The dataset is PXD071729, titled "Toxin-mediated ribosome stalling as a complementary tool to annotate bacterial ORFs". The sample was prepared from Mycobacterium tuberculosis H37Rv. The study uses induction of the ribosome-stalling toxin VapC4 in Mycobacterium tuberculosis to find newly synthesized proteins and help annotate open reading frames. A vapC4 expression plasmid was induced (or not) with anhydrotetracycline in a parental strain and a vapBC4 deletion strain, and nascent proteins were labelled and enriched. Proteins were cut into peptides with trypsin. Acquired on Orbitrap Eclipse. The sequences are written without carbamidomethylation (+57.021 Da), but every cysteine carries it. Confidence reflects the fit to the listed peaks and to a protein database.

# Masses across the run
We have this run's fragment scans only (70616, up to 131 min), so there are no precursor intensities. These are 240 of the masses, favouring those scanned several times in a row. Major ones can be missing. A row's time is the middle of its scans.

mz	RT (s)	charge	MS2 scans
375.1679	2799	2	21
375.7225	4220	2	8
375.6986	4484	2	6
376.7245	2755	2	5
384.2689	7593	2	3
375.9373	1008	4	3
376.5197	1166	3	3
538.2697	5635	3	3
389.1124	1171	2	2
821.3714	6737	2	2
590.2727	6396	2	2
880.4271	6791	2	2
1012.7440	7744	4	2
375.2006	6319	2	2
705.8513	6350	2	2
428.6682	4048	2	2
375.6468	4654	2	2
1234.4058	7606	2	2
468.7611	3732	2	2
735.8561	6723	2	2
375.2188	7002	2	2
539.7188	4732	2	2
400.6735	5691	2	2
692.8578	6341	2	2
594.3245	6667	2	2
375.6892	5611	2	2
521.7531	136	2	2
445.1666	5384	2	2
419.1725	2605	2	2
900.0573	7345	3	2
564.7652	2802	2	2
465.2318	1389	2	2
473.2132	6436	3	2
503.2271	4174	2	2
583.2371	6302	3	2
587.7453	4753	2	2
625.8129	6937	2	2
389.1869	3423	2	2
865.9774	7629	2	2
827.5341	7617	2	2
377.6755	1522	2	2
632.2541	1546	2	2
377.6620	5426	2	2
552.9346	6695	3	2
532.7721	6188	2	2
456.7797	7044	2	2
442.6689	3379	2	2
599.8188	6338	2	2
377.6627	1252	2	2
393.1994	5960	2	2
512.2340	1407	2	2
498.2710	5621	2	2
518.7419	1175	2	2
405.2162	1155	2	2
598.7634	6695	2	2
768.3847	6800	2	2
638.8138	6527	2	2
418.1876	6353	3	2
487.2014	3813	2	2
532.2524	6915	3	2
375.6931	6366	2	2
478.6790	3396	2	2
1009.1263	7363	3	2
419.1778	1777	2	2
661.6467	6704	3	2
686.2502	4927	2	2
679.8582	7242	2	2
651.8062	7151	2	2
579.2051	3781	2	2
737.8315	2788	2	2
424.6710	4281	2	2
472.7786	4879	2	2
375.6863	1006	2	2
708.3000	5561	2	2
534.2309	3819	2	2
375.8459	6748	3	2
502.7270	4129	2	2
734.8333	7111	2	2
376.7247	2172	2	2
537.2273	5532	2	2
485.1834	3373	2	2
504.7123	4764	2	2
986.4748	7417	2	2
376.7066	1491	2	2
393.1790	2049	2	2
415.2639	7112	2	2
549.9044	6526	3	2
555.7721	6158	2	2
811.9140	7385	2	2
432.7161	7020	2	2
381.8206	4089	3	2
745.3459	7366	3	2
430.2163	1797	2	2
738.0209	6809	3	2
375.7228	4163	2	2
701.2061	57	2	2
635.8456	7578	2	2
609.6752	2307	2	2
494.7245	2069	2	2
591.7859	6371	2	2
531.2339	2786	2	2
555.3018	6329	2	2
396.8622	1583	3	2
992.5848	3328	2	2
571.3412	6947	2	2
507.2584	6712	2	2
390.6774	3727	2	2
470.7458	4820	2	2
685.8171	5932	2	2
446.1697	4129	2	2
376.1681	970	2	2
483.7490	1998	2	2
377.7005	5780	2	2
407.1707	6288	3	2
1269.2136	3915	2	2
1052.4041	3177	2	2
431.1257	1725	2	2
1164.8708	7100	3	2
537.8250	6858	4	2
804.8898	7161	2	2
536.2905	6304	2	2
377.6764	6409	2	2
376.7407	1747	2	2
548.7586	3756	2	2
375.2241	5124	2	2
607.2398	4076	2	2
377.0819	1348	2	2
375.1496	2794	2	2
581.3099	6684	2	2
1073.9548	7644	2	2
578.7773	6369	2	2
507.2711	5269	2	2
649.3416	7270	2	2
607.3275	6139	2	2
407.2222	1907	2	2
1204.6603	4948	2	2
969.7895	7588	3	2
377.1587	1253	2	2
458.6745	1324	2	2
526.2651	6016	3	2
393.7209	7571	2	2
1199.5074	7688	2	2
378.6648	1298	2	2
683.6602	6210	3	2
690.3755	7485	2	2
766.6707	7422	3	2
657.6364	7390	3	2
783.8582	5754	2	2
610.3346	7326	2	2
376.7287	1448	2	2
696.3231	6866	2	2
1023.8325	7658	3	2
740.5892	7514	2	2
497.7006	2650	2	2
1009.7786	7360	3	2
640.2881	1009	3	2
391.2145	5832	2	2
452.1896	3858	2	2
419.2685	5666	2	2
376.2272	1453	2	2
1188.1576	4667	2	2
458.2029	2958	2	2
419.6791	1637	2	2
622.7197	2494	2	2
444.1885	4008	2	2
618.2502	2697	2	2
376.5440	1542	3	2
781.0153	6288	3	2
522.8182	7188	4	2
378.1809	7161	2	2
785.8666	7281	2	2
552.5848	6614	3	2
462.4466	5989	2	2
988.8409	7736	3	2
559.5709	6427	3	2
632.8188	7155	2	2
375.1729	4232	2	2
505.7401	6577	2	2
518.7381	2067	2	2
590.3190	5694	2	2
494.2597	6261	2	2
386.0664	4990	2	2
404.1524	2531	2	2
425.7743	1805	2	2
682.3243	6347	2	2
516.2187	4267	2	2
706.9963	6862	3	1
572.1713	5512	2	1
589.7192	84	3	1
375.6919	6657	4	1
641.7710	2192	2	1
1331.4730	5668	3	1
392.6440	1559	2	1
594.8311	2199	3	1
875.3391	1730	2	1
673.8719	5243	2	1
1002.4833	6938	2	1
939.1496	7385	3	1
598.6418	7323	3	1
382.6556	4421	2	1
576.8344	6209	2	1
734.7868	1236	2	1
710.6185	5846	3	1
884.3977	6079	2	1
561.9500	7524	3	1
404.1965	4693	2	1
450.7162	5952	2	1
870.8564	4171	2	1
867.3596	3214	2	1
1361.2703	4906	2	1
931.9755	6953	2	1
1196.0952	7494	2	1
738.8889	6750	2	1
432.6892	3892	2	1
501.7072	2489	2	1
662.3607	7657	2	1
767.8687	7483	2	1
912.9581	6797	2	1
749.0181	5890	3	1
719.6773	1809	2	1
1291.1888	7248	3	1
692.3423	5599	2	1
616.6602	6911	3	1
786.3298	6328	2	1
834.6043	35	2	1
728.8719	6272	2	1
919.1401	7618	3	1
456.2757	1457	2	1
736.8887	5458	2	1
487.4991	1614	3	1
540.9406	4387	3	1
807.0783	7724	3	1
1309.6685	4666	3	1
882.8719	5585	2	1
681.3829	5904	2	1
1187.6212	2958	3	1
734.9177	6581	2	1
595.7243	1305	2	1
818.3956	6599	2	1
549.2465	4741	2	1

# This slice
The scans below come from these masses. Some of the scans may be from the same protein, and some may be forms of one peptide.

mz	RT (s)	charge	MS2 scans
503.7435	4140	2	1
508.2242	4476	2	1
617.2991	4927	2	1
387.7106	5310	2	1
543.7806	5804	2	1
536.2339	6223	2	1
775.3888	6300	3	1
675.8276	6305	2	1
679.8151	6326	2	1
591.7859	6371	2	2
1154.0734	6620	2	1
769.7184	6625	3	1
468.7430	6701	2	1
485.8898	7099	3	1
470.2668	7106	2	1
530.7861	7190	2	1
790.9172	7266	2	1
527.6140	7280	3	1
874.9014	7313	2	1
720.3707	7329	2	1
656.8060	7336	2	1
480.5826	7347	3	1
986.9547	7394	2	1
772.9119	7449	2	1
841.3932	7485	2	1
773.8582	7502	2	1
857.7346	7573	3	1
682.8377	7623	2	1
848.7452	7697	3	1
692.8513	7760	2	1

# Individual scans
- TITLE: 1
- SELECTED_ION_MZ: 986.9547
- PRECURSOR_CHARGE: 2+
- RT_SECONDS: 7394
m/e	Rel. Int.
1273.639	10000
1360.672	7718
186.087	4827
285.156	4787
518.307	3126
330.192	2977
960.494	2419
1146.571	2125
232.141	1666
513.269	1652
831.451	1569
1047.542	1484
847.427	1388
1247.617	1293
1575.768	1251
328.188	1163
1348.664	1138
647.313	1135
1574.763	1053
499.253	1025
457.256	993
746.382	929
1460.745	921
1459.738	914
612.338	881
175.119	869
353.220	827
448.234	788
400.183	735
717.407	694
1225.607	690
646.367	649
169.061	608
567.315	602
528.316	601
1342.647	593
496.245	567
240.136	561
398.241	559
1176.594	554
Peak labels: y1 (175.119), y4 (518.307), y5 (646.367), y6 (717.407), y7 (831.451), y8 (960.494), y9 (1146.571), y10 (1247.617), y11 (1348.664)
Ranked matches:
* YSTTGDTTWENAQPVFR | confident
Protein: Amidophosphoribosyltransferase (purF, P9WHQ7)
Likely interfering peptide: ANVIDVSPESLTVEATGNR, 2+, precursor 986.50. Ions: b2 (186.087), b3 (285.156), b4 (398.241), b5 (513.269), b6 (612.338), y6 (647.313), y7 (746.382), y8 (847.427), y10 (1047.542), y11 (1176.594), y12 (1273.639), y13 (1360.672), y14 (1459.738), y15 (1574.763)

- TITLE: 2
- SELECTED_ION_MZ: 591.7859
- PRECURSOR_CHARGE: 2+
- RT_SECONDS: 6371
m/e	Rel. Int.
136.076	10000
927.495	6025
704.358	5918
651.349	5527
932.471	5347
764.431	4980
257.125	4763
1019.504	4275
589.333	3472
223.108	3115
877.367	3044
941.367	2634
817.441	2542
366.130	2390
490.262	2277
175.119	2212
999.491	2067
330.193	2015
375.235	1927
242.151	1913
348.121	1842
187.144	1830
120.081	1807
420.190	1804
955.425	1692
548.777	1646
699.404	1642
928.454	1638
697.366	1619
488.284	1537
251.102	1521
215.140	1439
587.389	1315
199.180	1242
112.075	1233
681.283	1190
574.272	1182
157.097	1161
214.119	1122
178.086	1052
Peak labels: immonium Y (136.076), y1 (175.119), a2 (223.108), b2 (251.102), b3-H2O (348.121), b3 (366.130), y3 (375.235), y4 (490.262), y5 (589.333), y6 (704.358), y7 (817.441), y8 (932.471), y9 (1019.504)
Ranked matches:
* YSDLDVDTVR | confident
Protein: Broad-specificity linear acyl-CoA dehydrogenase FadE5 (fadE15, O53158)

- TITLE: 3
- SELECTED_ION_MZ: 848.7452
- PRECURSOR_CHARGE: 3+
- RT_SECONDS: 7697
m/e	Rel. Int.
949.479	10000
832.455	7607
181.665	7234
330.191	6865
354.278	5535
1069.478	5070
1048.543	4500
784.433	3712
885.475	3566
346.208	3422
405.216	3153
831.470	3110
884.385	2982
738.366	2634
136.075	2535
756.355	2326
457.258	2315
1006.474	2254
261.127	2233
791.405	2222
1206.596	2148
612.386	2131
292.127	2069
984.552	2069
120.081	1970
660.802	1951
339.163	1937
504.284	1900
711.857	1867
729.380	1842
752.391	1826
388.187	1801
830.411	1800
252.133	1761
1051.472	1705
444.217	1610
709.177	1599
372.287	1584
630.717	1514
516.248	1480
Peak labels: immonium F (120.081), immonium Y (136.075), b2 (261.127), y15-H2O^2+ (729.380), y15^2+ (738.366), y8-CH4SO (784.433), y7 (791.405), y8-H2O (830.411), b8 (884.385), y9-CH4SO (885.475), y9 (949.479), y10 (1048.543), b11-H2O (1051.472), b11 (1069.478), y12 (1206.596)
Ranked matches:
* LM[Oxidation]FYGQGAGGAPTASAVTGDLVM[Oxidation]AAR | probable
Protein: Homoserine dehydrogenase (hom, P9WPX1)

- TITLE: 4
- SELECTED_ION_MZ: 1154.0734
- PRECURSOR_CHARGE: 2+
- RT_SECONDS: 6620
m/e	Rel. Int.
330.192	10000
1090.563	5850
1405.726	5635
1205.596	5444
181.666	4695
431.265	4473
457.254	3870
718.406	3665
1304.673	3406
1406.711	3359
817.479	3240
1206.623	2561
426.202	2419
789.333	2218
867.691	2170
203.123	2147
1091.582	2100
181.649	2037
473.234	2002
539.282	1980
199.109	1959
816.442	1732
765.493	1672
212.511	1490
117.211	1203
Peak labels: internal PT (199.109), a2 (203.123), y4 (431.265), y7 (718.406), b8 (789.333), y8 (817.479), y11 (1090.563), y12 (1205.596), y13 (1304.673), y14 (1405.726)
Ranked matches:
* MVDPTSGTITVDGTDVSTVNAVK | probable
Protein: ABC-type quaternary amine transporter (proV, O69724)

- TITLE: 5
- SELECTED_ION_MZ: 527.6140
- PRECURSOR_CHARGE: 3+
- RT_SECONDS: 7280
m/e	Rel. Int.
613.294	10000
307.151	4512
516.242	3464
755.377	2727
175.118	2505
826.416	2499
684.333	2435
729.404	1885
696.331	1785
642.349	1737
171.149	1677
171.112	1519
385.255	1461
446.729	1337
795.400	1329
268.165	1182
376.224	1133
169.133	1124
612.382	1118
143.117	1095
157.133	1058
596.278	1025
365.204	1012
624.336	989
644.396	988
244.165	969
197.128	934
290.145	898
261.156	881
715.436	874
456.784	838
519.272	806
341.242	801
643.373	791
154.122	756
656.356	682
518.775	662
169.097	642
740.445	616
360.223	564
Peak labels: a2 (143.117), internal AP (169.097), b2 (171.112), y1 (175.118), y2 (290.145), y5^2+ (307.151), y4 (516.242), y5-NH3 (596.278), y5 (613.294), b7-H2O (624.336), b7 (642.349), y6 (684.333), y7 (755.377), y8 (826.416)
Ranked matches:
* VAAALDTLAAAPPEDR | confident
Protein: Putative antitoxin VapB51 (vapB51, I6WXS6)

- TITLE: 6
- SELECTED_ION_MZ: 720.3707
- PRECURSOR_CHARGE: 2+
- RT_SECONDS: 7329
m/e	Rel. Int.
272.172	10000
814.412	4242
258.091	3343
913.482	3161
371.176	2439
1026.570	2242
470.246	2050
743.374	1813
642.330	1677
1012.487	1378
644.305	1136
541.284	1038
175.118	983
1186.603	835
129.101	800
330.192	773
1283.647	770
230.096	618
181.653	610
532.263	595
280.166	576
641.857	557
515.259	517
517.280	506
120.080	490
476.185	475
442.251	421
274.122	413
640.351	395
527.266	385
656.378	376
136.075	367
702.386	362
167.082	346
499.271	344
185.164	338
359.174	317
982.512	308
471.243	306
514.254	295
Peak labels: a2 (129.101), y1 (175.118), internal PC-CO (230.096), internal PC (258.091), y2 (272.172), internal CL (274.122), internal PCL (371.176), internal VPCL (470.246), a5 (499.271), y4 (515.259), b5 (527.266), internal PCLVA (541.284), internal PCLVAV (640.351), y11^2+ (642.330), y5 (644.305), y6 (743.374), y7 (814.412), y8 (913.482), y9 (1026.570), y10 (1186.603), y11 (1283.647)
Ranked matches:
* GVPCLVAVEQDPR | confident
Protein: Ketol-acid reductoisomerase (NADP(+)) (ilvC, P9WKJ7)

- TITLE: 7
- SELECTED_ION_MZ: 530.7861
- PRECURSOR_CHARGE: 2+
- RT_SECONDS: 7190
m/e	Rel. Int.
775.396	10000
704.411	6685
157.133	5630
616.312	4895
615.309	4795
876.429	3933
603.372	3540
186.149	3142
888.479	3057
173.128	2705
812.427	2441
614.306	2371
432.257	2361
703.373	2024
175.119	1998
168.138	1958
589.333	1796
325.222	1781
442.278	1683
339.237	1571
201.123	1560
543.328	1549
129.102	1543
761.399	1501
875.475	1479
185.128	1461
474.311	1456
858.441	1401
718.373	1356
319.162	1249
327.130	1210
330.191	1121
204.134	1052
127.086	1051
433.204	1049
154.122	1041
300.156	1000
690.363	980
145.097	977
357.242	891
Peak labels: a2 (145.097), y1 (175.119), internal IGE (300.156), y5 (589.333), y6 (718.373), y7 (775.396), y8 (888.479)
Ranked matches:
* ATIGEDVLSR | confident
Protein: Uncharacterized protein (Rv0307c, O07234)

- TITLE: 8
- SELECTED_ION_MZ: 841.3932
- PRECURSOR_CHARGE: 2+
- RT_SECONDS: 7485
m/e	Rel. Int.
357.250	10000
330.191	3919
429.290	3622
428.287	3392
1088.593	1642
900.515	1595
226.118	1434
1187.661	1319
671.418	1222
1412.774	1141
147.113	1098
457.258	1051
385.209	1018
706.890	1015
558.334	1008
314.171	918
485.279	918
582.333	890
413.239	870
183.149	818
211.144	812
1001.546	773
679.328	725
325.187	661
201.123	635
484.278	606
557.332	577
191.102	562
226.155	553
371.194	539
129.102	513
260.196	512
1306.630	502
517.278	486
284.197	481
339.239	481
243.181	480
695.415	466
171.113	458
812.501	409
Peak labels: -
Ranked matches: none found

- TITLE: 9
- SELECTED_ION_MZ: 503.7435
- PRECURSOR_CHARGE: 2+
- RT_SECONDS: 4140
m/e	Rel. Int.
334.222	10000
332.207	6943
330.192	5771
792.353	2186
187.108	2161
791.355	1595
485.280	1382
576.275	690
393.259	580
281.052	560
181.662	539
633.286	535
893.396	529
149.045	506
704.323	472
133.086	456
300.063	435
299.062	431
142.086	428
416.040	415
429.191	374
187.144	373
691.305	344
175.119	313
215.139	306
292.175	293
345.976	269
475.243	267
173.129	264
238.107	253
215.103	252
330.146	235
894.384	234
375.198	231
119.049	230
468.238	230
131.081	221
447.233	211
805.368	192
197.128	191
Peak labels: y1 (175.119), a2 (187.144), b2-H2O (197.128), b2 (215.139), y4 (447.233), y5 (576.275), y6 (691.305), b7 (704.323), y7 (792.353), y8 (893.396)
Ranked matches:
* ITTDEGSQR | probable
Protein: Homoserine dehydrogenase (hom, P9WPX1)

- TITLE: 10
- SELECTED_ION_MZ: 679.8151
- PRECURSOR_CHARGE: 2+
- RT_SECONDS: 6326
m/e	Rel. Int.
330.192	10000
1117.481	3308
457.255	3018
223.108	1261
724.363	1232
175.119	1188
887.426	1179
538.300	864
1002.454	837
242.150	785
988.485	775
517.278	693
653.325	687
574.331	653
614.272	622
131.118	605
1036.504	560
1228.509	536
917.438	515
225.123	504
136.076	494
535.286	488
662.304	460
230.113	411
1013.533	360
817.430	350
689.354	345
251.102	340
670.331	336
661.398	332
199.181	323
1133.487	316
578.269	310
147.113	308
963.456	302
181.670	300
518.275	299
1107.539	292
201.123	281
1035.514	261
Peak labels: immonium Y (136.076), y1 (175.119), b2-NH3 (225.123), b2 (242.150), y4 (538.300), y10-H2O^2+ (614.272), y5 (653.325), y6 (724.363), y7 (887.426), y8 (1002.454), y9 (1117.481), y10-NH3 (1228.509)
Ranked matches:
* LQDDYADTYVR | confident
Protein: Sensor-type histidine kinase PrrB (prrB, P9WGK7)

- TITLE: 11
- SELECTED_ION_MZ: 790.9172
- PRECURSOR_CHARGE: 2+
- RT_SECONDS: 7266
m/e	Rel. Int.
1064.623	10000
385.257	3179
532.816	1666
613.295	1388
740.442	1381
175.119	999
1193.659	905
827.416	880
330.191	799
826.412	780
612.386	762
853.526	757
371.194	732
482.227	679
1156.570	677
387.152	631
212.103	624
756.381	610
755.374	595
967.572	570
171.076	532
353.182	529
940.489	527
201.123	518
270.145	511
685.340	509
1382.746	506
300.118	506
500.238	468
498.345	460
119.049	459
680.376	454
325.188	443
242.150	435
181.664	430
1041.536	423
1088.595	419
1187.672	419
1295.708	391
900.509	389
The same neutral mass as scan 5, in a different charge state and at about the same time. The peaks in common include scan 5's y1, y5, y7 and y8.
Peak labels: y1 (175.119), b3 (242.150), y5 (613.295), y7 (755.374), y8 (826.412)
Ranked matches:
* VAAALDTLAAAPPEDR | probable
Protein: Putative antitoxin VapB51 (vapB51, I6WXS6)
Likely interfering peptide: LSSTEPNLQNIPIR, 2+, precursor 791.44. Ions: b2 (201.123), y3 (385.257), y5 (612.386), y6 (740.442), y7 (853.526), y8 (967.572), y9 (1064.623), y10 (1193.659)

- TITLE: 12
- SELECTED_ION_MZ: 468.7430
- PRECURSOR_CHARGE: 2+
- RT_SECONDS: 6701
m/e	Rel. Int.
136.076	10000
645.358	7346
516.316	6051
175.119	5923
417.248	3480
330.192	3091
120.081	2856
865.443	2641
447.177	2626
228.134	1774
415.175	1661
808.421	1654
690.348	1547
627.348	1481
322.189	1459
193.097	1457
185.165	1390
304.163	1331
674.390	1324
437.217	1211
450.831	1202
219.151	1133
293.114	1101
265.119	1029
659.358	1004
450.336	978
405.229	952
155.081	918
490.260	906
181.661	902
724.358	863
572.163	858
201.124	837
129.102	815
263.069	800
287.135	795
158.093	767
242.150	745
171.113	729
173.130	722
Peak labels: immonium Y (136.076), y1-NH3 (158.093), y1 (175.119), internal YE-CO (265.119), y2-NH3 (287.135), internal YE (293.114), y2 (304.163), y3 (417.248), y4 (516.316), y5-H2O (627.348), y5 (645.358), y6 (808.421), y7 (865.443)
Ranked matches:
* AGYEVLER | confident
Protein: ABC-type quaternary amine transporter (proV, O69724)

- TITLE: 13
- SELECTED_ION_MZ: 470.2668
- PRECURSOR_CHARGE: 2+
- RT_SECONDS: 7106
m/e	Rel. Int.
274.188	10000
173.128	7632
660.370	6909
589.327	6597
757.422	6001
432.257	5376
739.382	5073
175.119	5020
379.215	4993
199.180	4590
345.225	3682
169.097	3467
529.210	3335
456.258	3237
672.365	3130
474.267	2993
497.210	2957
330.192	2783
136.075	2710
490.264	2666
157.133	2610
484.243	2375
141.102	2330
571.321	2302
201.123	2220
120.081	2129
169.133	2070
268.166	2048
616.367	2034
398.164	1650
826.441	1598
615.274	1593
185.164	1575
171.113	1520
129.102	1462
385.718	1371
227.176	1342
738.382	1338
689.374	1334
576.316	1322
Peak labels: b2 (171.113), y1 (175.119), b3 (268.166), b5 (484.243), y5 (571.321), y6 (672.365), y8 (826.441)
Ranked matches:
* LGPTDALPR | probable
Protein: Conserved protein (Rv2052c, O53494)

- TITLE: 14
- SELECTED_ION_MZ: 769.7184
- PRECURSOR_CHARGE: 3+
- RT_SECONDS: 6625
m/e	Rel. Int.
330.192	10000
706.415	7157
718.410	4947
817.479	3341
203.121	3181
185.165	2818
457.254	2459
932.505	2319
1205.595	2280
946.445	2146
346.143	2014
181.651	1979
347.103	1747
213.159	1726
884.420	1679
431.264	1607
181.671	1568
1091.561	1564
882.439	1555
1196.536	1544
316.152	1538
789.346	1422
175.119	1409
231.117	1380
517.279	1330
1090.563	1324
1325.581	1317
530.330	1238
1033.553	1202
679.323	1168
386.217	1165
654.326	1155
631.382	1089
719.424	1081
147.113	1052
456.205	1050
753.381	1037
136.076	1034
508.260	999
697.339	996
The same neutral mass as scan 4, in a different charge state and at about the same time. Recurring here: scan 4's b8, y4, y7, y8, y11 and y12.
Peak labels: y1 (147.113), a2 (203.121), b2 (231.117), internal TVD (316.152), b3 (346.143), y4 (431.264), y10^2+ (517.279), y5 (530.330), y6 (631.382), y7 (718.410), b8 (789.346), y8 (817.479), b9-H2O (884.420), y9 (932.505), y10 (1033.553), y11 (1090.563), y11 iso1 (1091.561), y12 (1205.595)
Ranked matches:
* MVDPTSGTITVDGTDVSTVNAVK | confident
Protein: ABC-type quaternary amine transporter (proV, O69724)

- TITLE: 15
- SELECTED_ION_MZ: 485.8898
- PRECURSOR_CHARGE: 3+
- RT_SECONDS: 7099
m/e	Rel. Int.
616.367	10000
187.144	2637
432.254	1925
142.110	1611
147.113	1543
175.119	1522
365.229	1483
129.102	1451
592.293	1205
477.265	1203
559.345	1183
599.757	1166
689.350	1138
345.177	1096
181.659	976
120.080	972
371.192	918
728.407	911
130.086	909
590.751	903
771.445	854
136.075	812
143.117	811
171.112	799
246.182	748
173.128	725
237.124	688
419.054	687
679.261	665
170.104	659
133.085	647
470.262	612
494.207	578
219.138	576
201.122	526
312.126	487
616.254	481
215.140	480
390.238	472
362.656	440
Peak labels: -
Ranked matches: no reliable match

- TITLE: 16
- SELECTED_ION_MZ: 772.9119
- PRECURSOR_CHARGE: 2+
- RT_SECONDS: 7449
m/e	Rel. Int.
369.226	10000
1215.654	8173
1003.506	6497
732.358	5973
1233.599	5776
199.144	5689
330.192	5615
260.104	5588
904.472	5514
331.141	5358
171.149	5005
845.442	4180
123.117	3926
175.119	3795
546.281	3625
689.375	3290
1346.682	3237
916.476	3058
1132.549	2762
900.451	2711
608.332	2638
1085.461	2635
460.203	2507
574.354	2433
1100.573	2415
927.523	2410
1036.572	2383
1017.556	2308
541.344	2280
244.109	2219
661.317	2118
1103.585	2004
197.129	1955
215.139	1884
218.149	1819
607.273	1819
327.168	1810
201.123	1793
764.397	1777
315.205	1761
Peak labels: a2 (171.149), b2 (199.144), y7 (661.317), y8 (732.358), p-NH3^2+ (764.397), y9 (845.442), y10 (916.476), y11 (1003.506), y12 (1132.549), y13 (1233.599), y14 (1346.682)
Ranked matches:
* VVLTESALADAAAADK | confident
Protein: Putative amidase AmiA2 (amiA2, P9WQ99)

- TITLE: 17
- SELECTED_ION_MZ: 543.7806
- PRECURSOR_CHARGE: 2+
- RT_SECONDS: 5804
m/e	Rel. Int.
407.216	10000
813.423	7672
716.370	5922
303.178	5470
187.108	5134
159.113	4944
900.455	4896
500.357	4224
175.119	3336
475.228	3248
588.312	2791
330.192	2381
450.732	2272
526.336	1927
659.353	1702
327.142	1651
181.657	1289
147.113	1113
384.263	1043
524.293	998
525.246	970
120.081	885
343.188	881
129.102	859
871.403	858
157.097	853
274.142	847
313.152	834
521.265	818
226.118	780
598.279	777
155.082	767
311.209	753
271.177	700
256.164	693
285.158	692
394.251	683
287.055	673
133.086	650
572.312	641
Peak labels: internal PG (155.082), a2 (159.113), y1 (175.119), b2 (187.108), internal PGA (226.118), b3 (274.142), y2 (303.178), internal SPGA (313.152), y8^2+ (407.216), y9^2+ (450.732), y4 (475.228), y5 (588.312), y6 (659.353), y7 (716.370), y8 (813.423), y9 (900.455)
Ranked matches:
* SVSPGALGDQR | confident
Protein: Coproheme decarboxylase (chdC, P9WL45)

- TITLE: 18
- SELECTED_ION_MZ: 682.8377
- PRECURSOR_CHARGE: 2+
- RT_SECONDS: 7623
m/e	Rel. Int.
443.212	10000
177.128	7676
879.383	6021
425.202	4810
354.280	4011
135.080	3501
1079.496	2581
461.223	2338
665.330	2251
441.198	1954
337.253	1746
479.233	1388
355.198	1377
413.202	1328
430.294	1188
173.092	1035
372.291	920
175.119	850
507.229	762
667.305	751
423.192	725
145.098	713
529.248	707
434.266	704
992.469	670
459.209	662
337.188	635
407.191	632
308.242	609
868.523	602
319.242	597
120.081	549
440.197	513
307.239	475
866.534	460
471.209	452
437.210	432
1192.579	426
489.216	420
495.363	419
Peak labels: immonium F (120.081), a2 (145.098), b2 (173.092), y1 (175.119), b4-H2O (355.198), internal SLPD (413.202), y3 (437.210), y7^2+ (440.197), y5 (667.305), y7 (879.383), y8 (992.469), y9 (1079.496), y10 (1192.579)
Ranked matches:
* TAISLPDETFDR | confident
Protein: Antitoxin MazE6 (mazE6, P9WJ87)

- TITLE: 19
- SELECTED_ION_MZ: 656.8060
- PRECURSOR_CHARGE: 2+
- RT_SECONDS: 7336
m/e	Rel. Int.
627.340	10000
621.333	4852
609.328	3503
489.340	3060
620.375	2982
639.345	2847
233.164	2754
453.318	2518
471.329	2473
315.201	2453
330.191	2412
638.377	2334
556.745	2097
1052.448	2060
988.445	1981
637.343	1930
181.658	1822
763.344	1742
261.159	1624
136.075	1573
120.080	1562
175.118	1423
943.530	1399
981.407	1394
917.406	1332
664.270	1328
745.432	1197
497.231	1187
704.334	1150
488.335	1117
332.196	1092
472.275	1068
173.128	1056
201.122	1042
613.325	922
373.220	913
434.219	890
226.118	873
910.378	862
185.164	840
Peak labels: immonium F (120.080), y1 (175.118), a2 (233.164), b2 (261.159), b3 (332.196), y3 (434.219), y5 (664.270), y6 (763.344), y7 (910.378), y8-CH4SO (917.406), y8 (981.407), y9-CH4SO (988.445), y9 (1052.448)
Ranked matches:
* IFAAM[Oxidation]VDDCVR | confident
Protein: Mycofactocin precursor peptide peptidase (mftE, P9WP59)

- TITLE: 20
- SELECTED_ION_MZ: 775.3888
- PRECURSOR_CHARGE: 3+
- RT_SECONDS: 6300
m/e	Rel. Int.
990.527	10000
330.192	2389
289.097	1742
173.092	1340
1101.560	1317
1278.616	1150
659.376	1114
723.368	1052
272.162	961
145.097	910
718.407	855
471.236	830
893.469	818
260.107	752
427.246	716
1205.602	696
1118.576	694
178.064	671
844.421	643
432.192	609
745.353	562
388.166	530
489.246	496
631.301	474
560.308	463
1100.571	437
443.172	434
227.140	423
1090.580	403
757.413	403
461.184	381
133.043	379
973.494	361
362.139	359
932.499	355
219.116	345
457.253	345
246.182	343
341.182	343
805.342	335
Peak labels: a2 (219.116), y2 (246.182), b3 (362.139), y7 (718.407), b8 (805.342), y9 (932.499), y11 (1090.580), y12 (1205.602)
Ranked matches:
* M[Oxidation]VDPTSGTITVDGTDVSTVNAVK with an M+1 precursor | probable
Protein: ABC-type quaternary amine transporter (proV, O69724)

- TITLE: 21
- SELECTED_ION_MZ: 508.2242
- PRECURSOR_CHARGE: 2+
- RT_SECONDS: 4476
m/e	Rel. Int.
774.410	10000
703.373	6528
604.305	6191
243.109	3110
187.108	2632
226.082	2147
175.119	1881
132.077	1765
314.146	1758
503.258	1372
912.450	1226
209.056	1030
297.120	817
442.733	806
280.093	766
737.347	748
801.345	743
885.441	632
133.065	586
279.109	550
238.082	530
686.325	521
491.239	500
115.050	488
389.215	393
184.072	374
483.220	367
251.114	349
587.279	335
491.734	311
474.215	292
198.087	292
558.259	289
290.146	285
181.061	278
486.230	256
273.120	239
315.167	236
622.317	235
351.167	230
Peak labels: a2 (187.108), y4 (558.259), y6-CH4SO (622.317), y6 (686.325), y7-CH4SO (737.347), y7 (801.345)
Ranked matches:
* DVDGAYM[Oxidation]TK | probable
Protein: Keratin, type II cytoskeletal 1 (KRT1, P04264, Homo sapiens) (or a close relative), a common contaminant
Likely interfering peptide: NQAVTNVDR, 2+, precursor 508.76. Ions: y1 (175.119), b2 (243.109), y2 (290.146), b3 (314.146), y3 (389.215), y4 (503.258), y5 (604.305), y6 (703.373), y7 (774.410)

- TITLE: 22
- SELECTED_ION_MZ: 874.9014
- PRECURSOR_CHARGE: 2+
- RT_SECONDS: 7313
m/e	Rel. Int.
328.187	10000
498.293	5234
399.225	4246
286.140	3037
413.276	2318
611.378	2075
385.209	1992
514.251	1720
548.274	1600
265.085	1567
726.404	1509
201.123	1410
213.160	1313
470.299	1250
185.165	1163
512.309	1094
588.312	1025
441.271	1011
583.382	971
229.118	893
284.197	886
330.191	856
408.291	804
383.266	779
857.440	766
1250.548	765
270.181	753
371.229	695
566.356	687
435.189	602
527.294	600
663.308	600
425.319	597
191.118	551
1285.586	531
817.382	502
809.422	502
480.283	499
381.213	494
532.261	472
Peak labels: a2 (191.118), y7 (809.422), y11 (1285.586)
Ranked matches:
* AFASSCNTTFAELSSR | possible
Protein: Possible penicillin-binding lipoprotein (Rv2864c, O33346), if the peptide is right

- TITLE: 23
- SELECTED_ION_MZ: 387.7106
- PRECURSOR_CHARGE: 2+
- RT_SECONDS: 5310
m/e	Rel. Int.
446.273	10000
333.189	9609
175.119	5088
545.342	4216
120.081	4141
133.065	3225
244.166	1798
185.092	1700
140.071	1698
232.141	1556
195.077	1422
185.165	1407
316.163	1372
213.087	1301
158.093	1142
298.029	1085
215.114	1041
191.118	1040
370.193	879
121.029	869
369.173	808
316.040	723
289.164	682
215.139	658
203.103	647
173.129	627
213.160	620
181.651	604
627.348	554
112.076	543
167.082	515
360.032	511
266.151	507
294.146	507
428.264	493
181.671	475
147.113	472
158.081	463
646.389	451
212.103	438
Peak labels: immonium F (120.081), y1 (147.113), a2 (191.118), y2 (244.166), y6 (627.348)
Ranked matches:
* FANPTPK | probable
Protein: Amidophosphoribosyltransferase (purF, P9WHQ7)

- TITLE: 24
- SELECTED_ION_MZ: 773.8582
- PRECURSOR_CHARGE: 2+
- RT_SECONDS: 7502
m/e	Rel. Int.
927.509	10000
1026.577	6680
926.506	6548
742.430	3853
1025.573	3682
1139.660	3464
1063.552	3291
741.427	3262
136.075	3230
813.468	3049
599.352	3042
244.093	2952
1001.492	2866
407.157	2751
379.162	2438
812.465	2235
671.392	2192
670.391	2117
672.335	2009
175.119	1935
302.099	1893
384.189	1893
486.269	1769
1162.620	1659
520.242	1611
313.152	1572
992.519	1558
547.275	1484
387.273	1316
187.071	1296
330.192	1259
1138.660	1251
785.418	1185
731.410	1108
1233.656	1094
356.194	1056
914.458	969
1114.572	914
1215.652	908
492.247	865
Peak labels: y1 (175.119), b2 (187.071), b3 (302.099), y4 (486.269), y9-H2O^2+ (492.247), y6 (672.335), y7 (785.418), y8 (914.458), y9 (1001.492), y10 (1114.572)
Ranked matches:
* DADMLSELGEPVDR | confident
Protein: Uncharacterized protein Rv2629 (Rv2629, P9WL63)
Likely interfering peptide: DAGYLVNAAAPDVIR, 2+, precursor 772.91. Ions: b3 (244.093), y3 (387.273), b4 (407.157), b5 (520.242), y5 (599.352), y6 (670.391), y7 (741.427), y8 (812.465), y9 (926.506), y10 (1025.573), y11 (1138.660)

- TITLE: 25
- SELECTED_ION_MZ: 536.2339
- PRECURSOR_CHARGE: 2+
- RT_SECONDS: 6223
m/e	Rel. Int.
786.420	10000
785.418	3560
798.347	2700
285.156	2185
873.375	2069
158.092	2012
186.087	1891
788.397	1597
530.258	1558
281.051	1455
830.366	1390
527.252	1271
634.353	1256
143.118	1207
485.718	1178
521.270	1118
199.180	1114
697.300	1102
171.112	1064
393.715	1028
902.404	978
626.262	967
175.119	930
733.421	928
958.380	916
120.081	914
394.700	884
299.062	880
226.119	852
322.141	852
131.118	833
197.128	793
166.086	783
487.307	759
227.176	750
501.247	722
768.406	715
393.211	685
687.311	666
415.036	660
Peak labels: immonium F (120.081), y5 (626.262), y6 (697.300), y7 (798.347), y8 (958.380)
Ranked matches:
* LCTACFDGK | probable
Protein: Amidophosphoribosyltransferase (purF, P9WHQ7)

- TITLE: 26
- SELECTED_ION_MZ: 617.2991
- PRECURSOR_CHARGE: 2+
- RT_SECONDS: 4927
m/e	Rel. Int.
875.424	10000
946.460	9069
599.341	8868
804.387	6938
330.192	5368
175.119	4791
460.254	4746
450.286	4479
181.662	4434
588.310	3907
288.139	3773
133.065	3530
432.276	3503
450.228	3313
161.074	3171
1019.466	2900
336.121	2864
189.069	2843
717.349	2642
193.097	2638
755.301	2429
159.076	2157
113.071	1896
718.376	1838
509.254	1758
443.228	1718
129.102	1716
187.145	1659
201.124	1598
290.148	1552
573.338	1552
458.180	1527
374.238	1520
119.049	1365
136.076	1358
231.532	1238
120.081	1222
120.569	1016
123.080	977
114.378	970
Peak labels: internal AS (159.076), a2 (161.074), y1 (175.119), b2 (189.069), b3 (288.139), y4-NH3 (443.228), y4 (460.254), y5 (588.310), y6 (717.349), y7 (804.387), y8 (875.424), y9 (946.460)
Ranked matches:
* GMVAASEQPTSR | confident
Protein: Amidophosphoribosyltransferase (purF, P9WHQ7)

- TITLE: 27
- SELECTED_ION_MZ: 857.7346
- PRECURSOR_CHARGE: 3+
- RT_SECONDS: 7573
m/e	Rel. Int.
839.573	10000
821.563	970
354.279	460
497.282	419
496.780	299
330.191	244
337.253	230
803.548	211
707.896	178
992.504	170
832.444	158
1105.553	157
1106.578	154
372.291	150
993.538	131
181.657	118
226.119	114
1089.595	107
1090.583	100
Peak labels: y8 (832.444), y10 (1105.553)
Ranked matches:
* DETETDLFGEQTVLCGGTEELVK with an M+1 precursor | possible
Protein: Ketol-acid reductoisomerase (NADP(+)) (ilvC, P9WKJ7), if the peptide is right

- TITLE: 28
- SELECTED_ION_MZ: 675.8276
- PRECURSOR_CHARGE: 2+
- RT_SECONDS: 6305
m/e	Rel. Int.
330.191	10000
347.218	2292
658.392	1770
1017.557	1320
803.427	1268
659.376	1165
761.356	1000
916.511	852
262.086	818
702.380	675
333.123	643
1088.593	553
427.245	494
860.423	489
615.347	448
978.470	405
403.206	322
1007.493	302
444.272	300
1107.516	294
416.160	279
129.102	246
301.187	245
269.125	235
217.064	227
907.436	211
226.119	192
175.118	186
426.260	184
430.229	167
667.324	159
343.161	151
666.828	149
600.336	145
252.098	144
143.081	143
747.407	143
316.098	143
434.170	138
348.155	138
Peak labels: y1-H2O (129.102), b2-H2O (226.119), y3 (301.187), y4 (430.229), y6 (600.336), y7 (747.407), y8 (907.436), y9 (978.470), y10 (1107.516)
Ranked matches:
* DKEACFAVEGPK | probable
Protein: Albumin (ALB, P02769, Bos taurus), a common contaminant

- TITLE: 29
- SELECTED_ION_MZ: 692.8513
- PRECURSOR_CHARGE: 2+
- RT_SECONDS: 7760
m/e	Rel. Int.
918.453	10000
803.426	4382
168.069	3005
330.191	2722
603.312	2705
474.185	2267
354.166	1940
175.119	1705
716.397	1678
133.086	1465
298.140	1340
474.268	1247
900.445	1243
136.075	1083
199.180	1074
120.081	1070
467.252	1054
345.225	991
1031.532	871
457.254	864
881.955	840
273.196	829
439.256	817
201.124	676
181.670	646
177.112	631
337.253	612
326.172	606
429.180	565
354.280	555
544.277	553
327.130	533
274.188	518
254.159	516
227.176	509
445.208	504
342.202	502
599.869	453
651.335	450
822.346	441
Peak labels: y1 (175.119), internal LI-CO (199.180), internal SL (201.124), internal LI (227.176), y2 (274.188), a3 (326.172), internal LID (342.202), y3 (345.225), b3 (354.166), a4 (439.256), b4 (467.252), y4 (474.268), y5 (603.312), y6 (716.397), y7 (803.426), y8-H2O (900.445), y8 (918.453), y9 (1031.532)
Ranked matches:
* [Gln->pyro-Glu]-QELIDSLEEAVR | confident
Protein: Uncharacterized protein Rv2629 (Rv2629, P9WL63)

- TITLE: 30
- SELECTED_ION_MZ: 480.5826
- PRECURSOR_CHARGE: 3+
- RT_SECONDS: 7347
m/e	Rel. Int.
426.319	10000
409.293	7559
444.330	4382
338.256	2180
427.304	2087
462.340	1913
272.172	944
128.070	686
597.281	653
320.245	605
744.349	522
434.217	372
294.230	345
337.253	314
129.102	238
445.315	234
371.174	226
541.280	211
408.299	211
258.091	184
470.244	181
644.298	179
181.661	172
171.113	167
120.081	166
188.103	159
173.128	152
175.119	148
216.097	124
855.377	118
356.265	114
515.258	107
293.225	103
The same neutral mass as scan 6, in a different charge state and at about the same time. Shared peaks include scan 6's y1, y2, y4 and y5.
Peak labels: a2 (129.102), y1 (175.119), y2 (272.172), y4 (515.258), y5 (644.298)
Ranked matches:
* GVPCLVAVEQDPR | probable
Protein: Ketol-acid reductoisomerase (NADP(+)) (ilvC, P9WKJ7)

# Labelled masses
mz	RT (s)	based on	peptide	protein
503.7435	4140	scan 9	ITTDEGSQR	hom
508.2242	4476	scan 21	DVDGAYM[Oxidation]TK	KRT1 of Homo sapiens (or a close relative), a contaminant
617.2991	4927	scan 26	GMVAASEQPTSR	purF
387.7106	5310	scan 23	FANPTPK	purF
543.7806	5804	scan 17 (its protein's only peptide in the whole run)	SVSPGALGDQR	chdC (rests on one peptide)
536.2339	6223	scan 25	LCTACFDGK	purF
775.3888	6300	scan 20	M[Oxidation]VDPTSGTITVDGTDVSTVNAVK with an M+1 precursor	proV
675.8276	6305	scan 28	DKEACFAVEGPK	ALB of Bos taurus, a contaminant
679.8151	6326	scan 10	LQDDYADTYVR	prrB
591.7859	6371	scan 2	YSDLDVDTVR	fadE15
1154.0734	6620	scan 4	MVDPTSGTITVDGTDVSTVNAVK	proV
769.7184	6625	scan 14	MVDPTSGTITVDGTDVSTVNAVK	proV
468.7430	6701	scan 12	AGYEVLER	proV
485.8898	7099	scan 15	no label	-
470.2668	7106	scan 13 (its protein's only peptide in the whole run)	LGPTDALPR	Conserved protein (O53494) (rests on one peptide)
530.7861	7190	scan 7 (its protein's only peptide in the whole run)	ATIGEDVLSR	Uncharacterized protein (O07234) (rests on one peptide)
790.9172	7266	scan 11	VAAALDTLAAAPPEDR	vapB51
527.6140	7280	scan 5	VAAALDTLAAAPPEDR	vapB51
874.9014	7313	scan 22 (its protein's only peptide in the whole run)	AFASSCNTTFAELSSR (uncertain)	Possible penicillin-binding lipoprotein (O33346), if the peptide is right (rests on one peptide)
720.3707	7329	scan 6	GVPCLVAVEQDPR	ilvC
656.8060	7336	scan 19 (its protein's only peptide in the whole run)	IFAAM[Oxidation]VDDCVR	mftE (rests on one peptide)
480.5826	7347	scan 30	GVPCLVAVEQDPR	ilvC
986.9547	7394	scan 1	YSTTGDTTWENAQPVFR	purF
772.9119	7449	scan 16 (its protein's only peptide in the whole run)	VVLTESALADAAAADK	amiA2 (rests on one peptide)
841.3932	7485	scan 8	no label	-
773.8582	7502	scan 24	DADMLSELGEPVDR	Rv2629
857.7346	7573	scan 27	DETETDLFGEQTVLCGGTEELVK with an M+1 precursor (uncertain)	ilvC, if the peptide is right
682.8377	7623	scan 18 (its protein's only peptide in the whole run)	TAISLPDETFDR	mazE6 (rests on one peptide)
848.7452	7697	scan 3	LM[Oxidation]FYGQGAGGAPTASAVTGDLVM[Oxidation]AAR	hom
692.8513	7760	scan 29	[Gln->pyro-Glu]-QELIDSLEEAVR	Rv2629

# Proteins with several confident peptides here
- Scans 1, 23, 25 and 26: 4 peptides of Amidophosphoribosyltransferase (purF, P9WHQ7). These scans cover residues 108-124, 268-274 and 465-485 of its 527 residues.
- Scans 3 and 9: 2 peptides of Homoserine dehydrogenase (hom, P9WPX1). These scans cover residues 257-265 and 301-326 of its 441 residues.
- Scans 4, 12, 14 and 20: 2 peptides of ABC-type quaternary amine transporter (proV, O69724). These scans cover residues 51-73 and 114-121 of its 376 residues.
- Scans 24 and 29: 2 peptides of Uncharacterized protein Rv2629 (Rv2629, P9WL63). These scans cover residues 52-63 and 312-325 of its 374 residues.